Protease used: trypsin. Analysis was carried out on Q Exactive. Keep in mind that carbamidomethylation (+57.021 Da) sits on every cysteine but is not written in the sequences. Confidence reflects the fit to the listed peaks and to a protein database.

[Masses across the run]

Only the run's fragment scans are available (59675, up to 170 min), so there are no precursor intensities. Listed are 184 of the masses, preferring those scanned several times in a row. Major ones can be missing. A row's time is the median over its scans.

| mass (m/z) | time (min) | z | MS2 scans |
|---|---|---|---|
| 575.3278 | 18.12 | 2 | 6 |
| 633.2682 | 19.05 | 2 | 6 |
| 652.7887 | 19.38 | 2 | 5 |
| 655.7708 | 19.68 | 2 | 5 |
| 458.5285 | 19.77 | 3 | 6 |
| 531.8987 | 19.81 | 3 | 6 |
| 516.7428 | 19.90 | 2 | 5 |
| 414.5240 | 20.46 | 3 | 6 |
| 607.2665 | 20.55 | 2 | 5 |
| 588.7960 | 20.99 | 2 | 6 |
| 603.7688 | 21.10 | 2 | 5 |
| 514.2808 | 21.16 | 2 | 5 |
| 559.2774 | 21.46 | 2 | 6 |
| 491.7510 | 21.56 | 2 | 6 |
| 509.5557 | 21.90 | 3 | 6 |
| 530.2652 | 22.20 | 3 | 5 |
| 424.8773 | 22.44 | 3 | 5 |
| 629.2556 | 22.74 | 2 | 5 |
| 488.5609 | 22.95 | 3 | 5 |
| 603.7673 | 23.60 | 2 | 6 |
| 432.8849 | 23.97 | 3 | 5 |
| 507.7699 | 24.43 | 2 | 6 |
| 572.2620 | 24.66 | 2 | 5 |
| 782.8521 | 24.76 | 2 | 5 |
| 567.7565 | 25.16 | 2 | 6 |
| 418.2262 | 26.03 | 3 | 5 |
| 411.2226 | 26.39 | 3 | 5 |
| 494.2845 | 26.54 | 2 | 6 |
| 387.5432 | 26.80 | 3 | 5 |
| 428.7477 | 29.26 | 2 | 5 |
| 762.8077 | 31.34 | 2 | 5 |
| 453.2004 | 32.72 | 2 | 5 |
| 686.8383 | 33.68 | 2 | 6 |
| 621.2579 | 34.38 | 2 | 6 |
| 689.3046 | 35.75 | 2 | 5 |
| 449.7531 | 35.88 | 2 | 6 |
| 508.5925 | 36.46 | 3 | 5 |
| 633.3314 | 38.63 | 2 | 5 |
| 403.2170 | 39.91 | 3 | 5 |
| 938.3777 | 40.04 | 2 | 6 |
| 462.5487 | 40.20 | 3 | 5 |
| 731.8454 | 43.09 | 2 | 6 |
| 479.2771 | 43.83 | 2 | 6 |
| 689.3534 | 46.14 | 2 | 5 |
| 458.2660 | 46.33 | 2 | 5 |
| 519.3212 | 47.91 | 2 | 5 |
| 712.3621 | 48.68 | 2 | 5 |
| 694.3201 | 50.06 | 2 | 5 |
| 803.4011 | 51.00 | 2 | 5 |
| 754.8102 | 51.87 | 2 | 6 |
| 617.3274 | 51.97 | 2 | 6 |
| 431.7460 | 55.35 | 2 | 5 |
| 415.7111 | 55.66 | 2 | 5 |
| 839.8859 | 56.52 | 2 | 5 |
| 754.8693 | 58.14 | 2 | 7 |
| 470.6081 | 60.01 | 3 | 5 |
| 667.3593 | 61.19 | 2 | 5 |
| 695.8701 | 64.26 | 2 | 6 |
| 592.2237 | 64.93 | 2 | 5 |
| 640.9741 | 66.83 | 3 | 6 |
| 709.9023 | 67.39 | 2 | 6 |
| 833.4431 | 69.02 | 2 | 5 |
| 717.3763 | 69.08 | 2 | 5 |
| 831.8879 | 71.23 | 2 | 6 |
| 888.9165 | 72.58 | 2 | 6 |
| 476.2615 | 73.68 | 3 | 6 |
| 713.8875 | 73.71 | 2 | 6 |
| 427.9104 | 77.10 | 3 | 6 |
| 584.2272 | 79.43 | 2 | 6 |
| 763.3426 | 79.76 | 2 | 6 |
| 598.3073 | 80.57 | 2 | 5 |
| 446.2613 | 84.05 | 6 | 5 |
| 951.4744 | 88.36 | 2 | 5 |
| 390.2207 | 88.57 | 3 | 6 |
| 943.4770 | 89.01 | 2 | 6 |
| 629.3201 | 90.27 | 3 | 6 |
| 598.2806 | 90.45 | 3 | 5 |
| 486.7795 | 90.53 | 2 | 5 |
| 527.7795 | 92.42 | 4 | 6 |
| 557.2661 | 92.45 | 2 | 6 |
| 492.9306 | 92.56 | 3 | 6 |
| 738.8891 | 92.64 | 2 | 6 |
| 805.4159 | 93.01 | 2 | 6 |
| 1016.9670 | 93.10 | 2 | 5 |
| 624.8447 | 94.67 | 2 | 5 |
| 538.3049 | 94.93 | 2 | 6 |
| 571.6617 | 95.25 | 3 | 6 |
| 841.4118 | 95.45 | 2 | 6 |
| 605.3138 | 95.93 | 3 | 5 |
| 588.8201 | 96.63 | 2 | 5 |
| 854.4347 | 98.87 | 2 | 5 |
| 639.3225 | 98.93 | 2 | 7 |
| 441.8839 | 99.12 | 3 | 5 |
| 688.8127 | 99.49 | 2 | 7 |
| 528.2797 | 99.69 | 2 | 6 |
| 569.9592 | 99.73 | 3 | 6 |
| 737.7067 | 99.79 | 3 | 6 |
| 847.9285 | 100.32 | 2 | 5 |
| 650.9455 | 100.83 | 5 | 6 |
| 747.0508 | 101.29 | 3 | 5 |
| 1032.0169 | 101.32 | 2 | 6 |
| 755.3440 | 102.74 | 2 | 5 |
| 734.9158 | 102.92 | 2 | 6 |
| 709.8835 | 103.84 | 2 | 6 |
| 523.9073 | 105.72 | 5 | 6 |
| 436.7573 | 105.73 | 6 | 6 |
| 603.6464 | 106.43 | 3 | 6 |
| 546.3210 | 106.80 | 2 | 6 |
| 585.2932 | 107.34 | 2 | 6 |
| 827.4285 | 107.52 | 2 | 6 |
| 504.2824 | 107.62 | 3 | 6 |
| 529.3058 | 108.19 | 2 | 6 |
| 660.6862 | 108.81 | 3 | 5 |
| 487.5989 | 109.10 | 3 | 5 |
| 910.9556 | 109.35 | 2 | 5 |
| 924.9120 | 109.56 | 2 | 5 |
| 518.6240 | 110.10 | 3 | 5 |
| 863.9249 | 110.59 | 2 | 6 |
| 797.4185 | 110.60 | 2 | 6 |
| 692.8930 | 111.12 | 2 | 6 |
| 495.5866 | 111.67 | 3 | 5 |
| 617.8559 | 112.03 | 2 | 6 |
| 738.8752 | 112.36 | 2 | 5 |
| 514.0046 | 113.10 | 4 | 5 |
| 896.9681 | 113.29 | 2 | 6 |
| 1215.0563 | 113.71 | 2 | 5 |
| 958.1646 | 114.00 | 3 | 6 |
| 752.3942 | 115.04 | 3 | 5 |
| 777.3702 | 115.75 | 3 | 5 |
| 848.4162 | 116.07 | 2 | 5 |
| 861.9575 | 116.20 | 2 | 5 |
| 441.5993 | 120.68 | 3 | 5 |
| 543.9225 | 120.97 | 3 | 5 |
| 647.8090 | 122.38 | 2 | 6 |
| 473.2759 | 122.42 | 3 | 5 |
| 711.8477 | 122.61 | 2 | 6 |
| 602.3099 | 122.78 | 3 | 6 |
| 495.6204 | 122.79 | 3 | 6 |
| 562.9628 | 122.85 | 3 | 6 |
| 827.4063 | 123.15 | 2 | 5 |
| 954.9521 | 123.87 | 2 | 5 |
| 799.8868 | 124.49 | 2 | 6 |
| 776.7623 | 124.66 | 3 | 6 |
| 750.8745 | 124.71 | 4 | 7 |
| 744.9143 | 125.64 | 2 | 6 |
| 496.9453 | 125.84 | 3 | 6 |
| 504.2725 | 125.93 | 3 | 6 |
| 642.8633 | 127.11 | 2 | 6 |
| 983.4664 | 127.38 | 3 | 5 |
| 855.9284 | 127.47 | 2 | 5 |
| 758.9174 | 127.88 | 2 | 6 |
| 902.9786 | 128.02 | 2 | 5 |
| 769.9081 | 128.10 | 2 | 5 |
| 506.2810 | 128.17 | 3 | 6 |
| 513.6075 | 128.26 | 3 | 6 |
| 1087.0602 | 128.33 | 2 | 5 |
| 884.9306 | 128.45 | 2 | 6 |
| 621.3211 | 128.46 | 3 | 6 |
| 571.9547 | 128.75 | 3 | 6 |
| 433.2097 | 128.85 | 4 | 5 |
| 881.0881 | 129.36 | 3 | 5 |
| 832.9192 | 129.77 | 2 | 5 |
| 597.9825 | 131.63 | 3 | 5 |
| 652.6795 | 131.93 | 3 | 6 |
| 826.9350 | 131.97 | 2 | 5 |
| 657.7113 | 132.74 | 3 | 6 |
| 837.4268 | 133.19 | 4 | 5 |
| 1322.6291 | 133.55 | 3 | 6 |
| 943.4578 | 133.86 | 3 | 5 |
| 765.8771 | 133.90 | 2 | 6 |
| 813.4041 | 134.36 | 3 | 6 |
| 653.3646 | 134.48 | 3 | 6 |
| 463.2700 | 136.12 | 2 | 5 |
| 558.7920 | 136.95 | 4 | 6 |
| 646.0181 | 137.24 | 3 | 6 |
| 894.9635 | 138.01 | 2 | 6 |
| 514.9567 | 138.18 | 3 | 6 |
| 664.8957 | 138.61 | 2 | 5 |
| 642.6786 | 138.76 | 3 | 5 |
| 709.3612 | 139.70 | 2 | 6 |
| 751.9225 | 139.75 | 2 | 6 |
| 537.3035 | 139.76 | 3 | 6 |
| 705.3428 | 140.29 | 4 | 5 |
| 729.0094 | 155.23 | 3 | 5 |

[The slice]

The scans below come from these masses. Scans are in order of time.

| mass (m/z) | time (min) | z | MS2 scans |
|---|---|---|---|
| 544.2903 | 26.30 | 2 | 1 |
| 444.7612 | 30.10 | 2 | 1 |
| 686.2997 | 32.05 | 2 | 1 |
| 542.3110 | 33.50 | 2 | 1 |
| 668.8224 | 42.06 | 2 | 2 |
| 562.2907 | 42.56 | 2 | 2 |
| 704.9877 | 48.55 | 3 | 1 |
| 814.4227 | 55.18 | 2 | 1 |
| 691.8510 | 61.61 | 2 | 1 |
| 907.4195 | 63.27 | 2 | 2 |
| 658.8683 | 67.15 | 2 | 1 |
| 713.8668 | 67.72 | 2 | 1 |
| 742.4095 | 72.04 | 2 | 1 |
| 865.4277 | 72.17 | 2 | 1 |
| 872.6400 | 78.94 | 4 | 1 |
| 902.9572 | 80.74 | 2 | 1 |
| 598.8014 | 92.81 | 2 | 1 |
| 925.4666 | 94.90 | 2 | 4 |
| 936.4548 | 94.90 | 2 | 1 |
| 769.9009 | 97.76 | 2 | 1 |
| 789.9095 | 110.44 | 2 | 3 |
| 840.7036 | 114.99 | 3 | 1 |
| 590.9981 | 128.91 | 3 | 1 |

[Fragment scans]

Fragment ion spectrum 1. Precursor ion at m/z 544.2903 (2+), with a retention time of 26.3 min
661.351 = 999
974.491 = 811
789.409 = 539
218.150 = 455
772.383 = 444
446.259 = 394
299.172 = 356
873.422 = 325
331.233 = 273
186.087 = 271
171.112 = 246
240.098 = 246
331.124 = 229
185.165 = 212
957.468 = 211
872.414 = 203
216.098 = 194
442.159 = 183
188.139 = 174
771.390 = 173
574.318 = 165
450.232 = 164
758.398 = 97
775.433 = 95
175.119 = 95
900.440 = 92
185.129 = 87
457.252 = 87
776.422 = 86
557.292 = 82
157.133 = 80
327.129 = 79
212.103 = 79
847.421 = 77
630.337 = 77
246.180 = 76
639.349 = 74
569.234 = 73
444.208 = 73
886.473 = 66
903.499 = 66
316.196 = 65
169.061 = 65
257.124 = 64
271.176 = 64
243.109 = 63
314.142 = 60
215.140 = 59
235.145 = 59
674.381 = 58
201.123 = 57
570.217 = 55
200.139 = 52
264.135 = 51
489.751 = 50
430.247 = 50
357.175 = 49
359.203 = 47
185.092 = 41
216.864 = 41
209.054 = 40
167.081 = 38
Ranked matches:
1. LGQQSQDLAK	99%
Fragment assignments:
157.13  int LA-CO
171.11  b(2)
185.13  int LA
186.09  int GQ
200.14  y(2)-H2O
201.12  y(2)-NH3
216.10  int QS
218.15  y(2)
257.12  int QQ
271.18  a(3)
299.17  b(3)
331.12  int SQD
331.23  y(3)
357.18  int QDL
444.21  int SQDL
446.26  y(4)
450.23  y(8)-H2O^2
557.29  y(5)-NH3
574.32  y(5)
661.35  y(6)
772.38  y(7)-NH3
789.41  y(7)
900.44  y(8)-NH3
957.47  y(9)-NH3
974.49  y(9)

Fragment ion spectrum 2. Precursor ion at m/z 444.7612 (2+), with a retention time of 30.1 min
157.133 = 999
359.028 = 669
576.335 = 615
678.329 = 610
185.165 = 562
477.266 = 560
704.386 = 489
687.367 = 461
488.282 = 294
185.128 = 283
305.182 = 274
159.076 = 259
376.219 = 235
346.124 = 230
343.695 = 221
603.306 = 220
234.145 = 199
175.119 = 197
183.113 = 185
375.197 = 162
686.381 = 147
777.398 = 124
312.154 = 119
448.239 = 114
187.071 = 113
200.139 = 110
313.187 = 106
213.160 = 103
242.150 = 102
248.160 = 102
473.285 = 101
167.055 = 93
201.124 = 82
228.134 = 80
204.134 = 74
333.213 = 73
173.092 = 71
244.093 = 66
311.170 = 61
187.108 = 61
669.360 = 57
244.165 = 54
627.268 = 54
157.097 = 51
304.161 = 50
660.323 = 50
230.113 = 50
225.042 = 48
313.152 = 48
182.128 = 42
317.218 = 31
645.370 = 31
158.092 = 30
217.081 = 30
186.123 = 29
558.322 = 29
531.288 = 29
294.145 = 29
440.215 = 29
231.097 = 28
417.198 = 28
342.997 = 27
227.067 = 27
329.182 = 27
Ranked matches:
1. ALQVTAGTK	95%
Fragment assignments:
157.13  a(2)
159.08  int GT
173.09  int TA
183.11  int VT-H2O
185.13  b(2)
200.14  int QV-CO
201.12  int VT
228.13  int QV
230.11  int TAG
242.15  int LQ
248.16  y(2)
305.18  y(3)
311.17  int QVT-H2O
313.19  b(3)
329.18  int QVT
343.70  y(7)-H2O^2
376.22  y(4)
477.27  y(5)
558.32  y(6)-H2O
576.34  y(6)
686.38  y(7)-H2O
687.37  y(7)-NH3

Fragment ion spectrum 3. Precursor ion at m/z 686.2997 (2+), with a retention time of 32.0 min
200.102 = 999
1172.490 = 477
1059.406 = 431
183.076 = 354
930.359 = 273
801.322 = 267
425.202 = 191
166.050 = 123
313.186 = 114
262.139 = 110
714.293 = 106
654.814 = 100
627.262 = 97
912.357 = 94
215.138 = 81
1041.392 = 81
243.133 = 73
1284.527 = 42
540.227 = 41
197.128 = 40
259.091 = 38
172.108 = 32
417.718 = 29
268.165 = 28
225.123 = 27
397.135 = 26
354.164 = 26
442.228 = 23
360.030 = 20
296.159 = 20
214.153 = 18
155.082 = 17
Ranked matches:
1. AQIEESSSDYDK	99%
Fragment assignments:
172.11  a(2)
183.08  b(2)-NH3
200.10  b(2)
215.14  int IE-CO
225.12  int IE-H2O
243.13  int IE
259.09  int EE
262.14  y(2)
296.16  b(3)-NH3
313.19  b(3)
425.20  y(3)
442.23  b(4)
540.23  y(4)
627.26  y(5)
714.29  y(6)
801.32  y(7)
912.36  y(8)-H2O
930.36  y(8)
1041.39  y(9)-H2O
1059.41  y(9)
1172.49  y(10)

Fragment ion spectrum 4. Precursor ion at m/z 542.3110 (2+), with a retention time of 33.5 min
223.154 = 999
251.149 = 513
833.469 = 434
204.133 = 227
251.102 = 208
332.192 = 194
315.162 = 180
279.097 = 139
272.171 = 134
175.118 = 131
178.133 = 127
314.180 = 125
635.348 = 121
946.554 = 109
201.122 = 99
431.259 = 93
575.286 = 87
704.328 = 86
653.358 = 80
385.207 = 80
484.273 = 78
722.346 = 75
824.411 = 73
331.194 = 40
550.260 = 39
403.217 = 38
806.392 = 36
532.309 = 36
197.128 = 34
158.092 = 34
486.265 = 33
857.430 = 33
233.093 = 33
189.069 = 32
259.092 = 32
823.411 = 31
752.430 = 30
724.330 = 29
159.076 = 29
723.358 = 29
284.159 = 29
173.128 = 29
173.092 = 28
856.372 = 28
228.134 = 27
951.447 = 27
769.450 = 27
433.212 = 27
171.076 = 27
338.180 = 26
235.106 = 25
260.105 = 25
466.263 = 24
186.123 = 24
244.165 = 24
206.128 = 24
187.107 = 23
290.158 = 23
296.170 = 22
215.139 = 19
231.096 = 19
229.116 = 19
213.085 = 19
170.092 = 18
Ranked matches:
1. HISTLTVQGK	95%
Fragment assignments:
173.13  int IS-CO
186.12  y(2)-H2O
187.11  y(2)-NH3
197.13  int TL-H2O
201.12  int IS
204.13  y(2)
215.14  int TL
223.15  a(2)
228.13  int VQ
251.15  b(2)
314.18  y(3)-H2O
315.16  y(3)-NH3
332.19  y(3)
338.18  b(3)
403.22  int STLT
431.26  y(4)
532.31  y(5)
635.35  b(6)-H2O
653.36  b(6)
752.43  b(7)
833.47  y(8)
946.55  y(9)

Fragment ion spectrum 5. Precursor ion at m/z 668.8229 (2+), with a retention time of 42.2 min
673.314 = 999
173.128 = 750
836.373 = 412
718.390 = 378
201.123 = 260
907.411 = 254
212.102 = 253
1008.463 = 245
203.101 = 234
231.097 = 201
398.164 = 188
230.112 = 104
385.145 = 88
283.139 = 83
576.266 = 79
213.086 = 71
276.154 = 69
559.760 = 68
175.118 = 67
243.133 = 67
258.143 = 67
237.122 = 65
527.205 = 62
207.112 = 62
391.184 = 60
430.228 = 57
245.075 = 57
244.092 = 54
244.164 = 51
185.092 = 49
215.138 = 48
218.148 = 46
Ranked matches:
1. SIQTAYPNADEK	99%
Fragment assignments:
173.13  a(2)
201.12  b(2)
212.10  int PN
230.11  int QT
245.08  int DE
258.14  y(2)-H2O
276.15  y(2)
283.14  int PNA
391.18  y(3)
398.16  int PNAD
430.23  b(4)
527.21  int PNADE
559.76  y(10)-H2O^2
576.27  y(5)
673.31  y(6)
836.37  y(7)
907.41  y(8)
1008.46  y(9)

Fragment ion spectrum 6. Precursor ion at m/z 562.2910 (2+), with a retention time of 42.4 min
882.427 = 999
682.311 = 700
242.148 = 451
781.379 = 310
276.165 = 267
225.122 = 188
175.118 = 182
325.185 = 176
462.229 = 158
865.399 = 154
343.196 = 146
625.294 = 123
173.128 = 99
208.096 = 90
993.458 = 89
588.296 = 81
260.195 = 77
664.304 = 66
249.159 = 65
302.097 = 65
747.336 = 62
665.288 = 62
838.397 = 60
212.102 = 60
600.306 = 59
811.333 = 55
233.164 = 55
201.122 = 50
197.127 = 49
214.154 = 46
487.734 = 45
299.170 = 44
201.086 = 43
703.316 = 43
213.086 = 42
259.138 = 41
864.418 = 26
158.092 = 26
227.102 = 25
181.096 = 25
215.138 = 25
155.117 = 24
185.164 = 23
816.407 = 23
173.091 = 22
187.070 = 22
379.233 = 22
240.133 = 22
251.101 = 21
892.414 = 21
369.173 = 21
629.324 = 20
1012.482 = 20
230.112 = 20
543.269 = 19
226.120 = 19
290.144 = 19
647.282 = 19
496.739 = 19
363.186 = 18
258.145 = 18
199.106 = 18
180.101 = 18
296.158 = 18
Ranked matches:
1. LQTVGYGETR	99%
Fragment assignments:
158.09  y(1)-NH3
173.13  int TV-CO
175.12  y(1)
187.07  int GE
201.12  int TV
212.10  int QT-H2O
214.15  a(2)
225.12  b(2)-NH3
230.11  int QT
240.13  int TVG-H2O
242.15  b(2)
258.15  int TVG
259.14  y(2)-NH3
276.17  y(2)
325.19  b(3)-H2O
343.20  b(3)
462.23  y(4)
496.74  y(9)-H2O^2
625.29  y(5)
664.30  y(6)-H2O
665.29  y(6)-NH3
682.31  y(6)
781.38  y(7)
864.42  y(8)-H2O
865.40  y(8)-NH3
882.43  y(8)
993.46  y(9)-NH3

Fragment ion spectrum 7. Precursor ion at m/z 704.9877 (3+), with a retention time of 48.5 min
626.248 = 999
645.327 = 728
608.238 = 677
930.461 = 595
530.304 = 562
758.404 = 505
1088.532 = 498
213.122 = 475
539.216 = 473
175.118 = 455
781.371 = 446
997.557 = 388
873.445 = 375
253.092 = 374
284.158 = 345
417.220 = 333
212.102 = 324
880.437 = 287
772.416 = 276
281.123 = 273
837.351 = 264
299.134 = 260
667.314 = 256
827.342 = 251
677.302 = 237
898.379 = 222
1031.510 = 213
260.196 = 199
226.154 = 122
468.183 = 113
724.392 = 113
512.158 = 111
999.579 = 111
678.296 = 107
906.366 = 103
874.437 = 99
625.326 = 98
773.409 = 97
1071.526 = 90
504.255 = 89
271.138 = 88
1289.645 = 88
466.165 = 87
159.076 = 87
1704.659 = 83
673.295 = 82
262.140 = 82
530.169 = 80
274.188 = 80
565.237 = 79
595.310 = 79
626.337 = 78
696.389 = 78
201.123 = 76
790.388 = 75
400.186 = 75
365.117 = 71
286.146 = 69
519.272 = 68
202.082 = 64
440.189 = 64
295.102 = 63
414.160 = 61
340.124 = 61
Ranked matches:
1. HDSQASPNSTGTGDLDLNQR	99%
Fragment assignments:
159.08  int AS
175.12  y(1)
202.08  int NS
212.10  int PN
253.09  b(2)
281.12  int SPN-H2O
299.13  int SPN
340.12  b(3)
417.22  y(3)
440.19  a(4)
468.18  b(4)
530.30  y(4)
539.22  b(5)
608.24  b(6)-H2O
626.25  b(6)
645.33  y(5)
837.35  b(8)
873.45  y(7)
906.37  b(9)-H2O
930.46  y(8)
1031.51  y(9)
1088.53  y(10)

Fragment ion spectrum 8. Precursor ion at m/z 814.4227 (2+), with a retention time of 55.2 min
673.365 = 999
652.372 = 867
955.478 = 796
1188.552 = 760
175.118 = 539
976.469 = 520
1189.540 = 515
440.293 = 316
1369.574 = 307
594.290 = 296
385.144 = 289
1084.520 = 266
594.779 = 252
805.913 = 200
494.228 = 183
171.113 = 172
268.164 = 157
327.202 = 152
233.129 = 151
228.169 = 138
Ranked matches:
1. GILRPDSTDEQQLR	90%
Fragment assignments:
171.11  b(2)
175.12  y(1)
440.29  b(4)
594.78  y(10)^2
652.37  b(6)
673.37  y(5)
805.91  prec-NH3^2
955.48  b(9)
976.47  y(8)
1084.52  b(10)
1188.55  y(10)

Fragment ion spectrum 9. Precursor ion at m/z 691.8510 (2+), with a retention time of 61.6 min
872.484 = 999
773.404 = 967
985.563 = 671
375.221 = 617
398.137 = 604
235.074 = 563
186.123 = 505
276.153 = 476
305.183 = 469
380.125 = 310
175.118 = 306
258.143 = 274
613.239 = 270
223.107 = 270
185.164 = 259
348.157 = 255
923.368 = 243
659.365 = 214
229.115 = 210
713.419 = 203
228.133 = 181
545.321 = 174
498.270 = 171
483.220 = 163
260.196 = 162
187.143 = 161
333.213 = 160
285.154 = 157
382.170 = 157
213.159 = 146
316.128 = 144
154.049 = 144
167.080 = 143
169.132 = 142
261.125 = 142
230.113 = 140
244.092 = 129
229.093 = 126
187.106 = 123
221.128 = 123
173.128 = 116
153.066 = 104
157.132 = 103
Ranked matches:
1. YSM(+15.99)LVNNGIVEK	99%
Fragment assignments:
185.16  int LV-CO
213.16  int LV
223.11  a(2)
229.09  int NN
229.12  int VE
235.07  int SM(+15.99)
258.14  y(2)-H2O
261.13  int M(+15.99)L
276.15  y(2)
285.15  int NGI
348.16  int SM(+15.99)L
375.22  y(3)
380.13  b(3)-H2O
398.14  b(3)
545.32  y(5)
659.37  y(6)
773.40  y(7)
872.48  y(8)
985.56  y(9)

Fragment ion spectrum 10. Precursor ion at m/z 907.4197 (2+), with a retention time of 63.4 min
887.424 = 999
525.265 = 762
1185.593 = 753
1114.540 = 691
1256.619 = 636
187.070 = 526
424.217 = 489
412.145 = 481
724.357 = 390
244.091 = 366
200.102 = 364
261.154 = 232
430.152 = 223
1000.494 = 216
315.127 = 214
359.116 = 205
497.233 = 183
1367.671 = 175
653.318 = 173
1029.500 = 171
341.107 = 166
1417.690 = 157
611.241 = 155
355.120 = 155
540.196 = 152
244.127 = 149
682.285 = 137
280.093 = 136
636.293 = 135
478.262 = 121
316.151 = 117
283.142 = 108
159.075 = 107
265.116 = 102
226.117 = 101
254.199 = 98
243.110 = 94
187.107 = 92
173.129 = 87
Ranked matches:
1. GEGDAQAANIYAQTYNK	99%
Fragment assignments:
159.08  a(2)
187.07  b(2)
200.10  int AQ
244.09  b(3)
244.13  y(2)-NH3
261.15  y(2)
265.12  int TY
315.13  int DAQ
341.11  b(4)-H2O
359.12  b(4)
412.15  b(5)-H2O
424.22  y(3)
430.15  b(5)
525.27  y(4)
540.20  b(6)-H2O
611.24  b(7)-H2O
636.29  y(5)-NH3
653.32  y(5)
682.29  b(8)-H2O
724.36  y(6)
887.42  y(7)
1000.49  y(8)
1114.54  y(9)
1185.59  y(10)
1256.62  y(11)
1367.67  y(12)-NH3

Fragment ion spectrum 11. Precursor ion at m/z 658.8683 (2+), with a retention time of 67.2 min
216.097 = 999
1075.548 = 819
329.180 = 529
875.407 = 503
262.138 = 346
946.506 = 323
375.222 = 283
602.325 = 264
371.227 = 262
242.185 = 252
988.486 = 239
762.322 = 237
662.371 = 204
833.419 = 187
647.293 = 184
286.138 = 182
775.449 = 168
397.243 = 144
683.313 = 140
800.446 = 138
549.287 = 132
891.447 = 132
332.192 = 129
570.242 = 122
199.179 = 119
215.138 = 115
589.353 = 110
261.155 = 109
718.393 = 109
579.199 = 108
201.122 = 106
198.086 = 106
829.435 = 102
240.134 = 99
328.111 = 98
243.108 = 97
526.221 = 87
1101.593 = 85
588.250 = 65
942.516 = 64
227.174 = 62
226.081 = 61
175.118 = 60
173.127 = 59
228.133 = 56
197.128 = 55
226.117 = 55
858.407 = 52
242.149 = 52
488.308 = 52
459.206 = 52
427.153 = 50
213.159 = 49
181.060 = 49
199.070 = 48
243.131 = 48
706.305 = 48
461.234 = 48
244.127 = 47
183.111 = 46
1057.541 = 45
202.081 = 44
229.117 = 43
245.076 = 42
Ranked matches:
1. IKELDETIIDK	99%
Fragment assignments:
242.19  b(2)
244.13  y(2)-H2O
262.14  y(2)
371.23  b(3)
375.22  y(3)
459.21  int LDET
488.31  y(4)
589.35  y(5)
602.33  y(10)^2
718.39  y(6)
833.42  y(7)
942.52  b(8)
946.51  y(8)
1057.54  y(9)-H2O
1075.55  y(9)

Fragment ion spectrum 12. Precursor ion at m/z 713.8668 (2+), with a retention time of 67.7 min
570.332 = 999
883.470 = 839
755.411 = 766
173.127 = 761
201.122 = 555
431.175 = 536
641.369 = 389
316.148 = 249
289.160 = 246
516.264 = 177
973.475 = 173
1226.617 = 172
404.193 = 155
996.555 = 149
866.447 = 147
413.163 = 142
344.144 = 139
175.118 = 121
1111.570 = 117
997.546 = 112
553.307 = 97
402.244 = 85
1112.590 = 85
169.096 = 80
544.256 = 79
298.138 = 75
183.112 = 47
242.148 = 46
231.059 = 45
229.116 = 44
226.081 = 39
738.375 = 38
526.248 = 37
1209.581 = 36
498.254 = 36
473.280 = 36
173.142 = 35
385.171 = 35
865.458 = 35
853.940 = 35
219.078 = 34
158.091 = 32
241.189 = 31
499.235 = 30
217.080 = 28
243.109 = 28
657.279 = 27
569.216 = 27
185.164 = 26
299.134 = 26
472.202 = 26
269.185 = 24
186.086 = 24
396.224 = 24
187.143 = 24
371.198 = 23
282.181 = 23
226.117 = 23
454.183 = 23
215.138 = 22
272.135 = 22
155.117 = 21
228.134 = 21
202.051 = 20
Ranked matches:
1. SLDDIQNAPAINR	99%
Fragment assignments:
158.09  y(1)-NH3
169.10  int AP
173.13  a(2)
175.12  y(1)
183.11  b(2)-H2O
186.09  int NA
201.12  b(2)
228.13  int IN
229.12  int LD
231.06  int DD
242.15  int IQ
243.11  int QN
272.14  y(2)-NH3
282.18  int PAI
289.16  y(2)
298.14  b(3)-H2O
316.15  b(3)
344.14  int LDD
396.22  int PAIN
402.24  y(3)
413.16  b(4)-H2O
431.18  b(4)
472.20  int DDIQ
473.28  y(4)
516.26  a(5)
526.25  b(5)-H2O
544.26  b(5)
553.31  y(5)-NH3
570.33  y(5)
641.37  y(6)
755.41  y(7)
866.45  y(8)-NH3
883.47  y(8)
996.56  y(9)
1111.57  y(10)
1209.58  y(11)-NH3

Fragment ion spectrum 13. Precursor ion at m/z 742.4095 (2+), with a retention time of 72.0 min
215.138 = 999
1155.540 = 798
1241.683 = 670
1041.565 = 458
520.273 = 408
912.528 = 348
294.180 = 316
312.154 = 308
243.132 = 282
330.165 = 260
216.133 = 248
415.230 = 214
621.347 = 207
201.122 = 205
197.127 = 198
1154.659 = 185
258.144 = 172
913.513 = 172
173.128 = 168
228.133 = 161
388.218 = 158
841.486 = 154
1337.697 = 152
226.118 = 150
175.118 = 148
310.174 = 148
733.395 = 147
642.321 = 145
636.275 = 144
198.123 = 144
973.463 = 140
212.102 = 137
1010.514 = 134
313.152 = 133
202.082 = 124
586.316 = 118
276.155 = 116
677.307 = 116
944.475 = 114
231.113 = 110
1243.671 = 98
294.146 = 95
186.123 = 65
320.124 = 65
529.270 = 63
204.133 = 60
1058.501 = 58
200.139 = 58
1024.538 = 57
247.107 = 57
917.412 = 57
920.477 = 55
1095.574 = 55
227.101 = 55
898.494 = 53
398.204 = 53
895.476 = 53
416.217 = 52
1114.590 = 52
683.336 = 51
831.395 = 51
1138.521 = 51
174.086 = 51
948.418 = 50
Ranked matches:
1. EISLEAVRPNVEK	98%
Fragment assignments:
173.13  int IS-CO
201.12  int IS
212.10  int PN
215.14  a(2)
243.13  b(2)
258.14  y(2)-H2O
276.16  y(2)
312.15  b(3)-H2O
330.17  b(3)
586.32  y(5)
621.35  y(11)^2
733.40  prec-H2O^2
841.49  y(7)
898.49  b(8)
912.53  y(8)
1024.54  y(9)-NH3
1041.57  y(9)
1154.66  y(10)
1241.68  y(11)
1337.70  b(12)

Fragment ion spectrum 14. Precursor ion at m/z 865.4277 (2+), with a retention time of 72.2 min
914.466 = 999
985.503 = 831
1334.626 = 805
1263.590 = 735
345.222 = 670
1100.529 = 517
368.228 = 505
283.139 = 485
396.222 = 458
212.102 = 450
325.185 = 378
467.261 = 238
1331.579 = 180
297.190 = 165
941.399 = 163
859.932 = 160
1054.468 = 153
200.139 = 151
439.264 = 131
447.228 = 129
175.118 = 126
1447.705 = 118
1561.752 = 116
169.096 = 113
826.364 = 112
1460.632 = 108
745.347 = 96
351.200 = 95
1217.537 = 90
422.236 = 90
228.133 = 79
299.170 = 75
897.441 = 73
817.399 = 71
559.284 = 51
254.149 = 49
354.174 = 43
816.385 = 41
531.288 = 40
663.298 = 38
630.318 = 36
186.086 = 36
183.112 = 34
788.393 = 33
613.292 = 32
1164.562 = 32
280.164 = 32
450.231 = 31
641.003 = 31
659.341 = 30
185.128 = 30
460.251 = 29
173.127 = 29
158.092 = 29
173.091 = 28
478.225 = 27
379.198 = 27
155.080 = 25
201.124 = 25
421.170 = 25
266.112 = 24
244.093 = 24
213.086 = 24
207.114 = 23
Ranked matches:
1. APNIAYDAPGTQADGLR	99%
Fragment assignments:
155.08  int PG
158.09  y(1)-NH3
169.10  b(2)
175.12  y(1)
185.13  int IA
200.14  int NI-CO
212.10  int PN
228.13  int NI
244.09  int ADG
266.11  b(3)-NH3
283.14  b(3)
299.17  int NIA
325.19  int PNI
345.22  y(3)
368.23  a(4)
379.20  b(4)-NH3
396.22  b(4)
421.17  int AYDA
439.26  a(5)
450.23  b(5)-NH3
460.25  y(4)
467.26  b(5)
531.29  y(5)
559.28  int PNIAY
613.29  b(6)-NH3
630.32  b(6)
659.34  y(6)
745.35  b(7)
788.39  a(8)
816.39  b(8)
897.44  y(9)-NH3
914.47  y(9)
985.50  y(10)
1100.53  y(11)
1263.59  y(12)
1334.63  y(13)
1447.71  y(14)
1561.75  y(15)

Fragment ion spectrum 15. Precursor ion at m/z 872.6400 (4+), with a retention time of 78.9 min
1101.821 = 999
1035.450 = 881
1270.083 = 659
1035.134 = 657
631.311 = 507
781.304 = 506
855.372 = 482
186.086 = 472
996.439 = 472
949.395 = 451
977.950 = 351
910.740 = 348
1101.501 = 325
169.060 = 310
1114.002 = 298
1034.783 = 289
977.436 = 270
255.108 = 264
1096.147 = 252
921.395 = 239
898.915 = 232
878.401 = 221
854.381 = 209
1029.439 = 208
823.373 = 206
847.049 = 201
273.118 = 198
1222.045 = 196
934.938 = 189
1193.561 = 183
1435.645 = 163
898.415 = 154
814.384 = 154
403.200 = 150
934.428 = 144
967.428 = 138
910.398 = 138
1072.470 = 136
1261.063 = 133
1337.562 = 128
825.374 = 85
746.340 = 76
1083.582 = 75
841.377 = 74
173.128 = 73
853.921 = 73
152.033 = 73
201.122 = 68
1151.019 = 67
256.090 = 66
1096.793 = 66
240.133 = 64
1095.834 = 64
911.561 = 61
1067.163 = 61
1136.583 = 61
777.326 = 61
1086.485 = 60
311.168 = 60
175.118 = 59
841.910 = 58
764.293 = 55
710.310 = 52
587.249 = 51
Ranked matches:
1. GQSLDSGNPAPGSAGTDSAFGRPNEVSYDVENNR with a sodium ion in place of a proton (+21.982 Da); the site is not settled	40%
Fragment assignments:
169.06  b(2)-NH3
173.13  int SL-CO
175.12  y(1)
186.09  b(2)
201.12  int SL
255.11  b(3)-H2O
256.09  b(3)-NH3
273.12  b(3)
403.20  y(3)
631.31  y(5)
746.34  y(6)
764.29  b(8)-NH3
781.30  b(8)
847.05  y(24)^3
898.42  y(15)^2
898.92  y(15)^2 iso1
921.40  a(10)
949.40  b(10)
996.44  y(8)
1029.44  b(11)-NH3
1034.78  y(30)^3
1072.47  y(31)^3
1101.50  y(32)^3
1114.00  y(20)^2
1261.06  y(24)-H2O^2
1270.08  y(24)^2
1435.65  y(12)

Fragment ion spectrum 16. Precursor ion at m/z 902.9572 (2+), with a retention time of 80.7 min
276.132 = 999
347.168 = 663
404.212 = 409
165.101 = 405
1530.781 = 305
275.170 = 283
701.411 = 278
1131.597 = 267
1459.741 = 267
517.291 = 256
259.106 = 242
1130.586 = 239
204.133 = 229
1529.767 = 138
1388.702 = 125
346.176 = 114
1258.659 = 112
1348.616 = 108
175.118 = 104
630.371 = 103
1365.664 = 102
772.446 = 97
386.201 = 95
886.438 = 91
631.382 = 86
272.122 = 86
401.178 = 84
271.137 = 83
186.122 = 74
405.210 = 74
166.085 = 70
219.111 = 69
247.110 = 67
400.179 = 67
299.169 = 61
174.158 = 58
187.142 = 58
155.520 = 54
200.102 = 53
Ranked matches:
1. FQAAEQTEQAALIEAGK	99%
Fragment assignments:
186.12  y(2)-H2O
200.10  int QA
204.13  y(2)
259.11  b(2)-NH3
271.14  int QAA
272.12  int AAE
275.17  y(3)
276.13  b(2)
347.17  b(3)
386.20  y(4)-H2O
400.18  int QAAE
401.18  b(4)-NH3
404.21  y(4)
517.29  y(5)
630.37  y(6)
701.41  y(7)
772.45  y(8)
1130.59  y(11)
1131.60  y(11) iso1
1258.66  y(12)
1529.77  y(15)

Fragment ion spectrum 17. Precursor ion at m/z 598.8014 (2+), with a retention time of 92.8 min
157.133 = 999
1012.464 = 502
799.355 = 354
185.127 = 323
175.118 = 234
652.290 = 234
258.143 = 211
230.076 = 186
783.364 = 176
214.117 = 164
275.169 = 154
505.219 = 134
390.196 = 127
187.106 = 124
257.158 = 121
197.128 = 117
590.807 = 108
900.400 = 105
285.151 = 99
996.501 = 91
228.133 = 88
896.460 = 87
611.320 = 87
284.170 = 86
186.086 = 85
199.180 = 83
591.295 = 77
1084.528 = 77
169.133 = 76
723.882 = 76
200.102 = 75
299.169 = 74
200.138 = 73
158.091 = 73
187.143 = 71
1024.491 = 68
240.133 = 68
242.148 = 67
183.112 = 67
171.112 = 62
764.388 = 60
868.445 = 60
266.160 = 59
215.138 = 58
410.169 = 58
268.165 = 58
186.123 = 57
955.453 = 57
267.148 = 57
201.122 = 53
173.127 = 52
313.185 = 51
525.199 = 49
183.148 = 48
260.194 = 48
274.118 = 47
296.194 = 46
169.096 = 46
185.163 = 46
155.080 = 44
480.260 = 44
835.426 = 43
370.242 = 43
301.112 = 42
Ranked matches:
1. AIGGVFFDDQK	99%
Fragment assignments:
157.13  a(2)
171.11  int IG
185.13  b(2)
214.12  int GGV
228.13  int IGG
242.15  b(3)
257.16  y(2)-H2O
258.14  y(2)-NH3
275.17  y(2)
299.17  b(4)
390.20  y(3)
410.17  int FFD
505.22  y(4)
652.29  y(5)
799.36  y(6)
955.45  y(8)
1012.46  y(9)

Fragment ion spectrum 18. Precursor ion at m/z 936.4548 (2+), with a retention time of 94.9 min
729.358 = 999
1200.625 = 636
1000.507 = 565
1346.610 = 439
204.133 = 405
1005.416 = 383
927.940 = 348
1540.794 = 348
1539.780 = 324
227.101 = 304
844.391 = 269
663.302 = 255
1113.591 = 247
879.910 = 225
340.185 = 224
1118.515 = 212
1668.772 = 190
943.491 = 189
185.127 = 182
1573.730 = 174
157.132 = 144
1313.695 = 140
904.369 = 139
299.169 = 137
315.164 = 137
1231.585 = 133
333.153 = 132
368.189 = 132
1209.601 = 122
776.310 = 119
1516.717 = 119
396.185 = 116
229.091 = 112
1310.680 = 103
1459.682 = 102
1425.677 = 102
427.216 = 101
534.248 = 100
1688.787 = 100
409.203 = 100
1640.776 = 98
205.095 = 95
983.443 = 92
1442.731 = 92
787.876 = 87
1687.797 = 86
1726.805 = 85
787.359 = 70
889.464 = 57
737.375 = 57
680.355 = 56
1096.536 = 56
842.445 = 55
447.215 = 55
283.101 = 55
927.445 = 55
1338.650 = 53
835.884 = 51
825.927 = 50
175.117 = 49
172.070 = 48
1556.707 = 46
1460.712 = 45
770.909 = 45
Ranked matches:
1. LANGGIDLITQGYSNEGK and a sodium ion in place of a proton (+21.982 Da), position not fixed by the fragments	90%
Fragment assignments:
157.13  a(2)
185.13  b(2)
204.13  y(2)
229.09  int NGG
299.17  b(3)
315.16  y(3)-H2O
396.19  b(5)-NH3
447.22  y(4)
534.25  y(5)
663.30  b(7)
835.88  y(16)-NH3^2
844.39  y(16)^2
879.91  y(17)^2
889.46  b(9)
927.45  prec-H2O^2
927.94  prec-NH3^2
983.44  y(9)
1209.60  y(11)
1338.65  b(13)
1346.61  y(12)
1425.68  b(14)
1459.68  y(13)
1516.72  y(14)
1556.71  y(15)-NH3
1573.73  y(15)
1640.78  a(16)
1668.77  b(16)

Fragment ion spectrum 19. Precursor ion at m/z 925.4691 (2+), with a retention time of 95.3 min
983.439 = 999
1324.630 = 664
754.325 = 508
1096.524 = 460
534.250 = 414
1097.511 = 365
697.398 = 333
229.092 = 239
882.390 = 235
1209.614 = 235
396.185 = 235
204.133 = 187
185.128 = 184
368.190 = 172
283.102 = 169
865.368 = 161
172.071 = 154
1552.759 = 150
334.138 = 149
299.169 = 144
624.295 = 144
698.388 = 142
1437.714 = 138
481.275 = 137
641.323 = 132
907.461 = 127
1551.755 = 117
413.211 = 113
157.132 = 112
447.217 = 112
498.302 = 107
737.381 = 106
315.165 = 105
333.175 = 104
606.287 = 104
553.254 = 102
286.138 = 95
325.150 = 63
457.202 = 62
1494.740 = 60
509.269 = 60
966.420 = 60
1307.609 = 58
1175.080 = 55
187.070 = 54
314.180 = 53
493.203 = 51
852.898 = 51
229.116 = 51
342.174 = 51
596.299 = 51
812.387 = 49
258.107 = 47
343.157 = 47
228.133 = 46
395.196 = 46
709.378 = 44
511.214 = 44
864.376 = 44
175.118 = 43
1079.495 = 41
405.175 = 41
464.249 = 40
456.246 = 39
Relative to scan 18, this peptide measures about 21.97 Da lighter. Recurring here: scan 18's b(2), b(3), y(2), y(4), y(5), y(9) and y(11). Shifted by that mass: that scan's b(7) to 641.32, y(12) to 1324.63, y(13) to 1437.71, y(14) to 1494.74, y(15) to 1551.76.
Ranked matches:
1. LANGGIDLITQGYSNEGK	99%
Fragment assignments:
157.13  a(2)
172.07  int NG
185.13  b(2)
187.07  int EG
204.13  y(2)
228.13  int GGI
229.09  int NGG
229.12  int ID
286.14  int GID
299.17  b(3)
315.17  y(3)-H2O
333.18  y(3)
342.17  int NGGI
343.16  int GGID
396.19  b(5)-NH3
413.21  b(5)
447.22  y(4)
509.27  b(6)-NH3
534.25  y(5)
596.30  y(11)-H2O^2
624.30  b(7)-NH3
641.32  b(7)
737.38  b(8)-NH3
754.33  y(7)
864.38  y(8)-H2O
865.37  y(8)-NH3
882.39  y(8)
966.42  y(9)-NH3
983.44  y(9)
1079.50  y(10)-NH3
1096.52  y(10)
1209.61  y(11)
1307.61  y(12)-NH3
1324.63  y(12)
1437.71  y(13)
1494.74  y(14)
1551.76  y(15)
1552.76  y(15) iso1

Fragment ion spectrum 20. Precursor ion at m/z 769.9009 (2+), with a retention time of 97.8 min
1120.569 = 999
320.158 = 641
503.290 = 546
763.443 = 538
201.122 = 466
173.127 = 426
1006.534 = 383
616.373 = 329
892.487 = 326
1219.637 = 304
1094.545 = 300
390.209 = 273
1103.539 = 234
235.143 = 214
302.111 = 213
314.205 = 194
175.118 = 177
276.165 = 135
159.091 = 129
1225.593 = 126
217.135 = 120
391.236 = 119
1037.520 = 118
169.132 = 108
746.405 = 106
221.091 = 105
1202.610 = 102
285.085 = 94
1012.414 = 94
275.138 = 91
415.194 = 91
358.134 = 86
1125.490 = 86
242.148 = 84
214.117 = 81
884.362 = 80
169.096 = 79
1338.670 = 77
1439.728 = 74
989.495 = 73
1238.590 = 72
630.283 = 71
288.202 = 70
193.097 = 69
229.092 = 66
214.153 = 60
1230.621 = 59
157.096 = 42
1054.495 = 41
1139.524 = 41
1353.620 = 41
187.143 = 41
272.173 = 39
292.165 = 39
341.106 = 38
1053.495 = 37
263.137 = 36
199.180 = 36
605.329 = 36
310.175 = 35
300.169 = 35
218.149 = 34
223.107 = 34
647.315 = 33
Ranked matches:
1. VGYVNNEFILNTR	99%
Fragment assignments:
157.10  b(2)
175.12  y(1)
193.10  int GY-CO
214.12  int VN
221.09  int GY
229.09  int NN
235.14  int YV-CO
263.14  int YV
276.17  y(2)
292.17  a(3)
320.16  b(3)
358.13  int NNE
390.21  y(3)
503.29  y(4)
616.37  y(5)
630.28  b(6)-NH3
647.32  b(6)
746.41  y(6)-NH3
763.44  y(6)
892.49  y(7)
989.50  y(8)-NH3
1006.53  y(8)
1103.54  y(9)-NH3
1120.57  y(9)
1202.61  y(10)-NH3
1219.64  y(10)
1439.73  y(12)

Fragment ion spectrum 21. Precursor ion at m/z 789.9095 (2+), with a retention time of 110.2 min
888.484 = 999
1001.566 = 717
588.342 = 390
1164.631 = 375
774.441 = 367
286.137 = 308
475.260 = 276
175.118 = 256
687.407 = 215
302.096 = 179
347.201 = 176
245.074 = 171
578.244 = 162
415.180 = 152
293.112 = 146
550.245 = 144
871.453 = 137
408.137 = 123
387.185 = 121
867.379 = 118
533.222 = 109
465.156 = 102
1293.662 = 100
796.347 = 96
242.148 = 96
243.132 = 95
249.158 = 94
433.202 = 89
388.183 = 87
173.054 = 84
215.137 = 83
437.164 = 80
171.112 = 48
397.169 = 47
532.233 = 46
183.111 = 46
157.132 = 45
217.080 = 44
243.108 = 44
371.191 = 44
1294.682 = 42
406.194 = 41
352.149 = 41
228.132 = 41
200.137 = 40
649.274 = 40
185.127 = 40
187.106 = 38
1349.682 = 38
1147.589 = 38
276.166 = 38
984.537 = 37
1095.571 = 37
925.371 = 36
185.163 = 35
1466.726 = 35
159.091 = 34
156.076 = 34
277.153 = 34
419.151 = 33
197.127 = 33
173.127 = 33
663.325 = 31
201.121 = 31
Ranked matches:
1. LGDEYLNSVIQATR	99%
Fragment assignments:
171.11  b(2)
173.05  int GD
175.12  y(1)
187.11  int SV
200.14  int LN-CO
217.08  int DE-CO
228.13  int LN
242.15  int IQ
245.07  int DE
249.16  int YL-CO
276.17  y(2)
277.15  int YL
286.14  b(3)
293.11  int EY
302.10  int GDE
347.20  y(3)
387.19  a(4)
388.18  int EYL-H2O
397.17  b(4)-H2O
406.19  int EYL
408.14  int DEY
415.18  b(4)
465.16  int GDEY
475.26  y(4)
550.25  a(5)
578.24  b(5)
588.34  y(5)
687.41  y(6)
774.44  y(7)
871.45  y(8)-NH3
888.48  y(8)
984.54  y(9)-NH3
1001.57  y(9)
1164.63  y(10)
1293.66  y(11)

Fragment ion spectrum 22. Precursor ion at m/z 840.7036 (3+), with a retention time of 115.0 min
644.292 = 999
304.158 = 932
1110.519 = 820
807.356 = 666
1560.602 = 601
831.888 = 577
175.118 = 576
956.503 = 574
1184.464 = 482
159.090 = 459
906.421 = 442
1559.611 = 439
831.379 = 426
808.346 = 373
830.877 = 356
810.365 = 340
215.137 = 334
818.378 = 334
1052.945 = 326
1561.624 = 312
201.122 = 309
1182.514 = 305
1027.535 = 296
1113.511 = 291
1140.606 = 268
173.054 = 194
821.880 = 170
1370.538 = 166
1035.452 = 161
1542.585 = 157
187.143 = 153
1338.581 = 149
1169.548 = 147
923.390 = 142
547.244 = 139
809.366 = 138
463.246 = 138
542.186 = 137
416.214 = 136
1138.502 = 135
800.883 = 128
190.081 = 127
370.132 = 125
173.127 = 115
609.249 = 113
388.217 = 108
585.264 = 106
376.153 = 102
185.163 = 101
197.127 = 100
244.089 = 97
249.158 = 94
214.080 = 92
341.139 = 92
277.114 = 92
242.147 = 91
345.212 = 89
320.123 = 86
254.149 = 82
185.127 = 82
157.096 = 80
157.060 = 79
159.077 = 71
Ranked matches:
1. ASSGLGSDIVDGAGEFEVYPAGDER plus a sodium ion in place of a proton (+21.982 Da), site not determined	40%
Fragment assignments:
159.08  b(2)
175.12  y(1)
244.09  int DGA
304.16  y(2)
388.22  a(5)
416.21  b(5)
547.24  y(5)
644.29  y(6)
807.36  y(7)
810.37  b(9)
906.42  y(8)
1035.45  y(9)
1052.95  y(20)^2
1182.51  y(10)
1338.58  b(15)

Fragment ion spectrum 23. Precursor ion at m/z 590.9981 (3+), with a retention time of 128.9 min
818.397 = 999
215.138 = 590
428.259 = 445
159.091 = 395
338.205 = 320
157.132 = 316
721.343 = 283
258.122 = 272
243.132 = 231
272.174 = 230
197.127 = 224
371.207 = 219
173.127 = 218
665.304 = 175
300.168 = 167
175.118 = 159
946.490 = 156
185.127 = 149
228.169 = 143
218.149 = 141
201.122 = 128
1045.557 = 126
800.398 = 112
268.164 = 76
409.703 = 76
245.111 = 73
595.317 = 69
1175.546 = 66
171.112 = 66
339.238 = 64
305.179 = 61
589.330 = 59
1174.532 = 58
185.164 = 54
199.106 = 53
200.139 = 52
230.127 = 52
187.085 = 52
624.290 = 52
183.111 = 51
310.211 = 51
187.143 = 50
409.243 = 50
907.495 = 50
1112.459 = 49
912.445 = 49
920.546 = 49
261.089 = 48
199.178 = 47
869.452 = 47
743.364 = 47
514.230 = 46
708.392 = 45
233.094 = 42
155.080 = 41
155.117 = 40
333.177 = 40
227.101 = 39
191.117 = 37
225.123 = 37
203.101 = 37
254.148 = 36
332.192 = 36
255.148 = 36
Ranked matches:
1. ELLAWIVKPPGFDSAK	99%
Fragment assignments:
155.08  int PG
157.13  int LA-CO
159.09  W immonium
185.13  int LA
200.14  y(2)-H2O
201.12  y(2)-NH3
215.14  a(2)
218.15  y(2)
225.12  b(2)-H2O
228.17  int VK
230.13  int AW-CO
243.13  b(2)
258.12  int AW
272.17  int WI-CO
300.17  int WI
305.18  y(3)
338.21  b(3)-H2O
371.21  int LAW
409.24  b(4)-H2O
409.70  y(8)^2
595.32  b(5)-H2O
624.29  y(6)
721.34  y(7)
818.40  y(8)
946.49  y(9)
1045.56  y(10)

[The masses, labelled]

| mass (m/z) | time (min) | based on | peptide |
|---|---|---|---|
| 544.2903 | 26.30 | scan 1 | LGQQSQDLAK |
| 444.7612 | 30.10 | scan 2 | ALQVTAGTK |
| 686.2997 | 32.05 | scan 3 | AQIEESSSDYDK |
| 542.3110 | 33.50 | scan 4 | HISTLTVQGK |
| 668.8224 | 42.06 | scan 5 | SIQTAYPNADEK |
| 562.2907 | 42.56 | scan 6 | LQTVGYGETR |
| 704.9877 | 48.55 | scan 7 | HDSQASPNSTGTGDLDLNQR |
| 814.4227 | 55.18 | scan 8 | GILRPDSTDEQQLR |
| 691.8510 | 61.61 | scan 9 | YSM(+15.99)LVNNGIVEK |
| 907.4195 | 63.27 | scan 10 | GEGDAQAANIYAQTYNK |
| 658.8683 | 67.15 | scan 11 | IKELDETIIDK |
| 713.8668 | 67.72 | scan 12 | SLDDIQNAPAINR |
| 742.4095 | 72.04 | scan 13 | EISLEAVRPNVEK |
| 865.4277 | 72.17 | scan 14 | APNIAYDAPGTQADGLR |
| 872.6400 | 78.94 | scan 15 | GQSLDSGNPAPGSAGTDSAFGRPNEVSYDVENNR, carrying a sodium ion in place of a proton (+21.982 Da) at an undetermined site (only a guess) |
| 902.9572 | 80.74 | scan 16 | FQAAEQTEQAALIEAGK |
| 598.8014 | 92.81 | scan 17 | AIGGVFFDDQK |
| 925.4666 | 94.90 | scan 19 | LANGGIDLITQGYSNEGK |
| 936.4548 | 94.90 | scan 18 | LANGGIDLITQGYSNEGK and a sodium ion in place of a proton (+21.982 Da), position not fixed by the fragments |
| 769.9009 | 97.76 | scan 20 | VGYVNNEFILNTR |
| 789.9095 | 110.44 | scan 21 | LGDEYLNSVIQATR |
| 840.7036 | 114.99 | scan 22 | ASSGLGSDIVDGAGEFEVYPAGDER with a sodium ion in place of a proton (+21.982 Da); the site is not settled (only a guess) |
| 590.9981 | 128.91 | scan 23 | ELLAWIVKPPGFDSAK |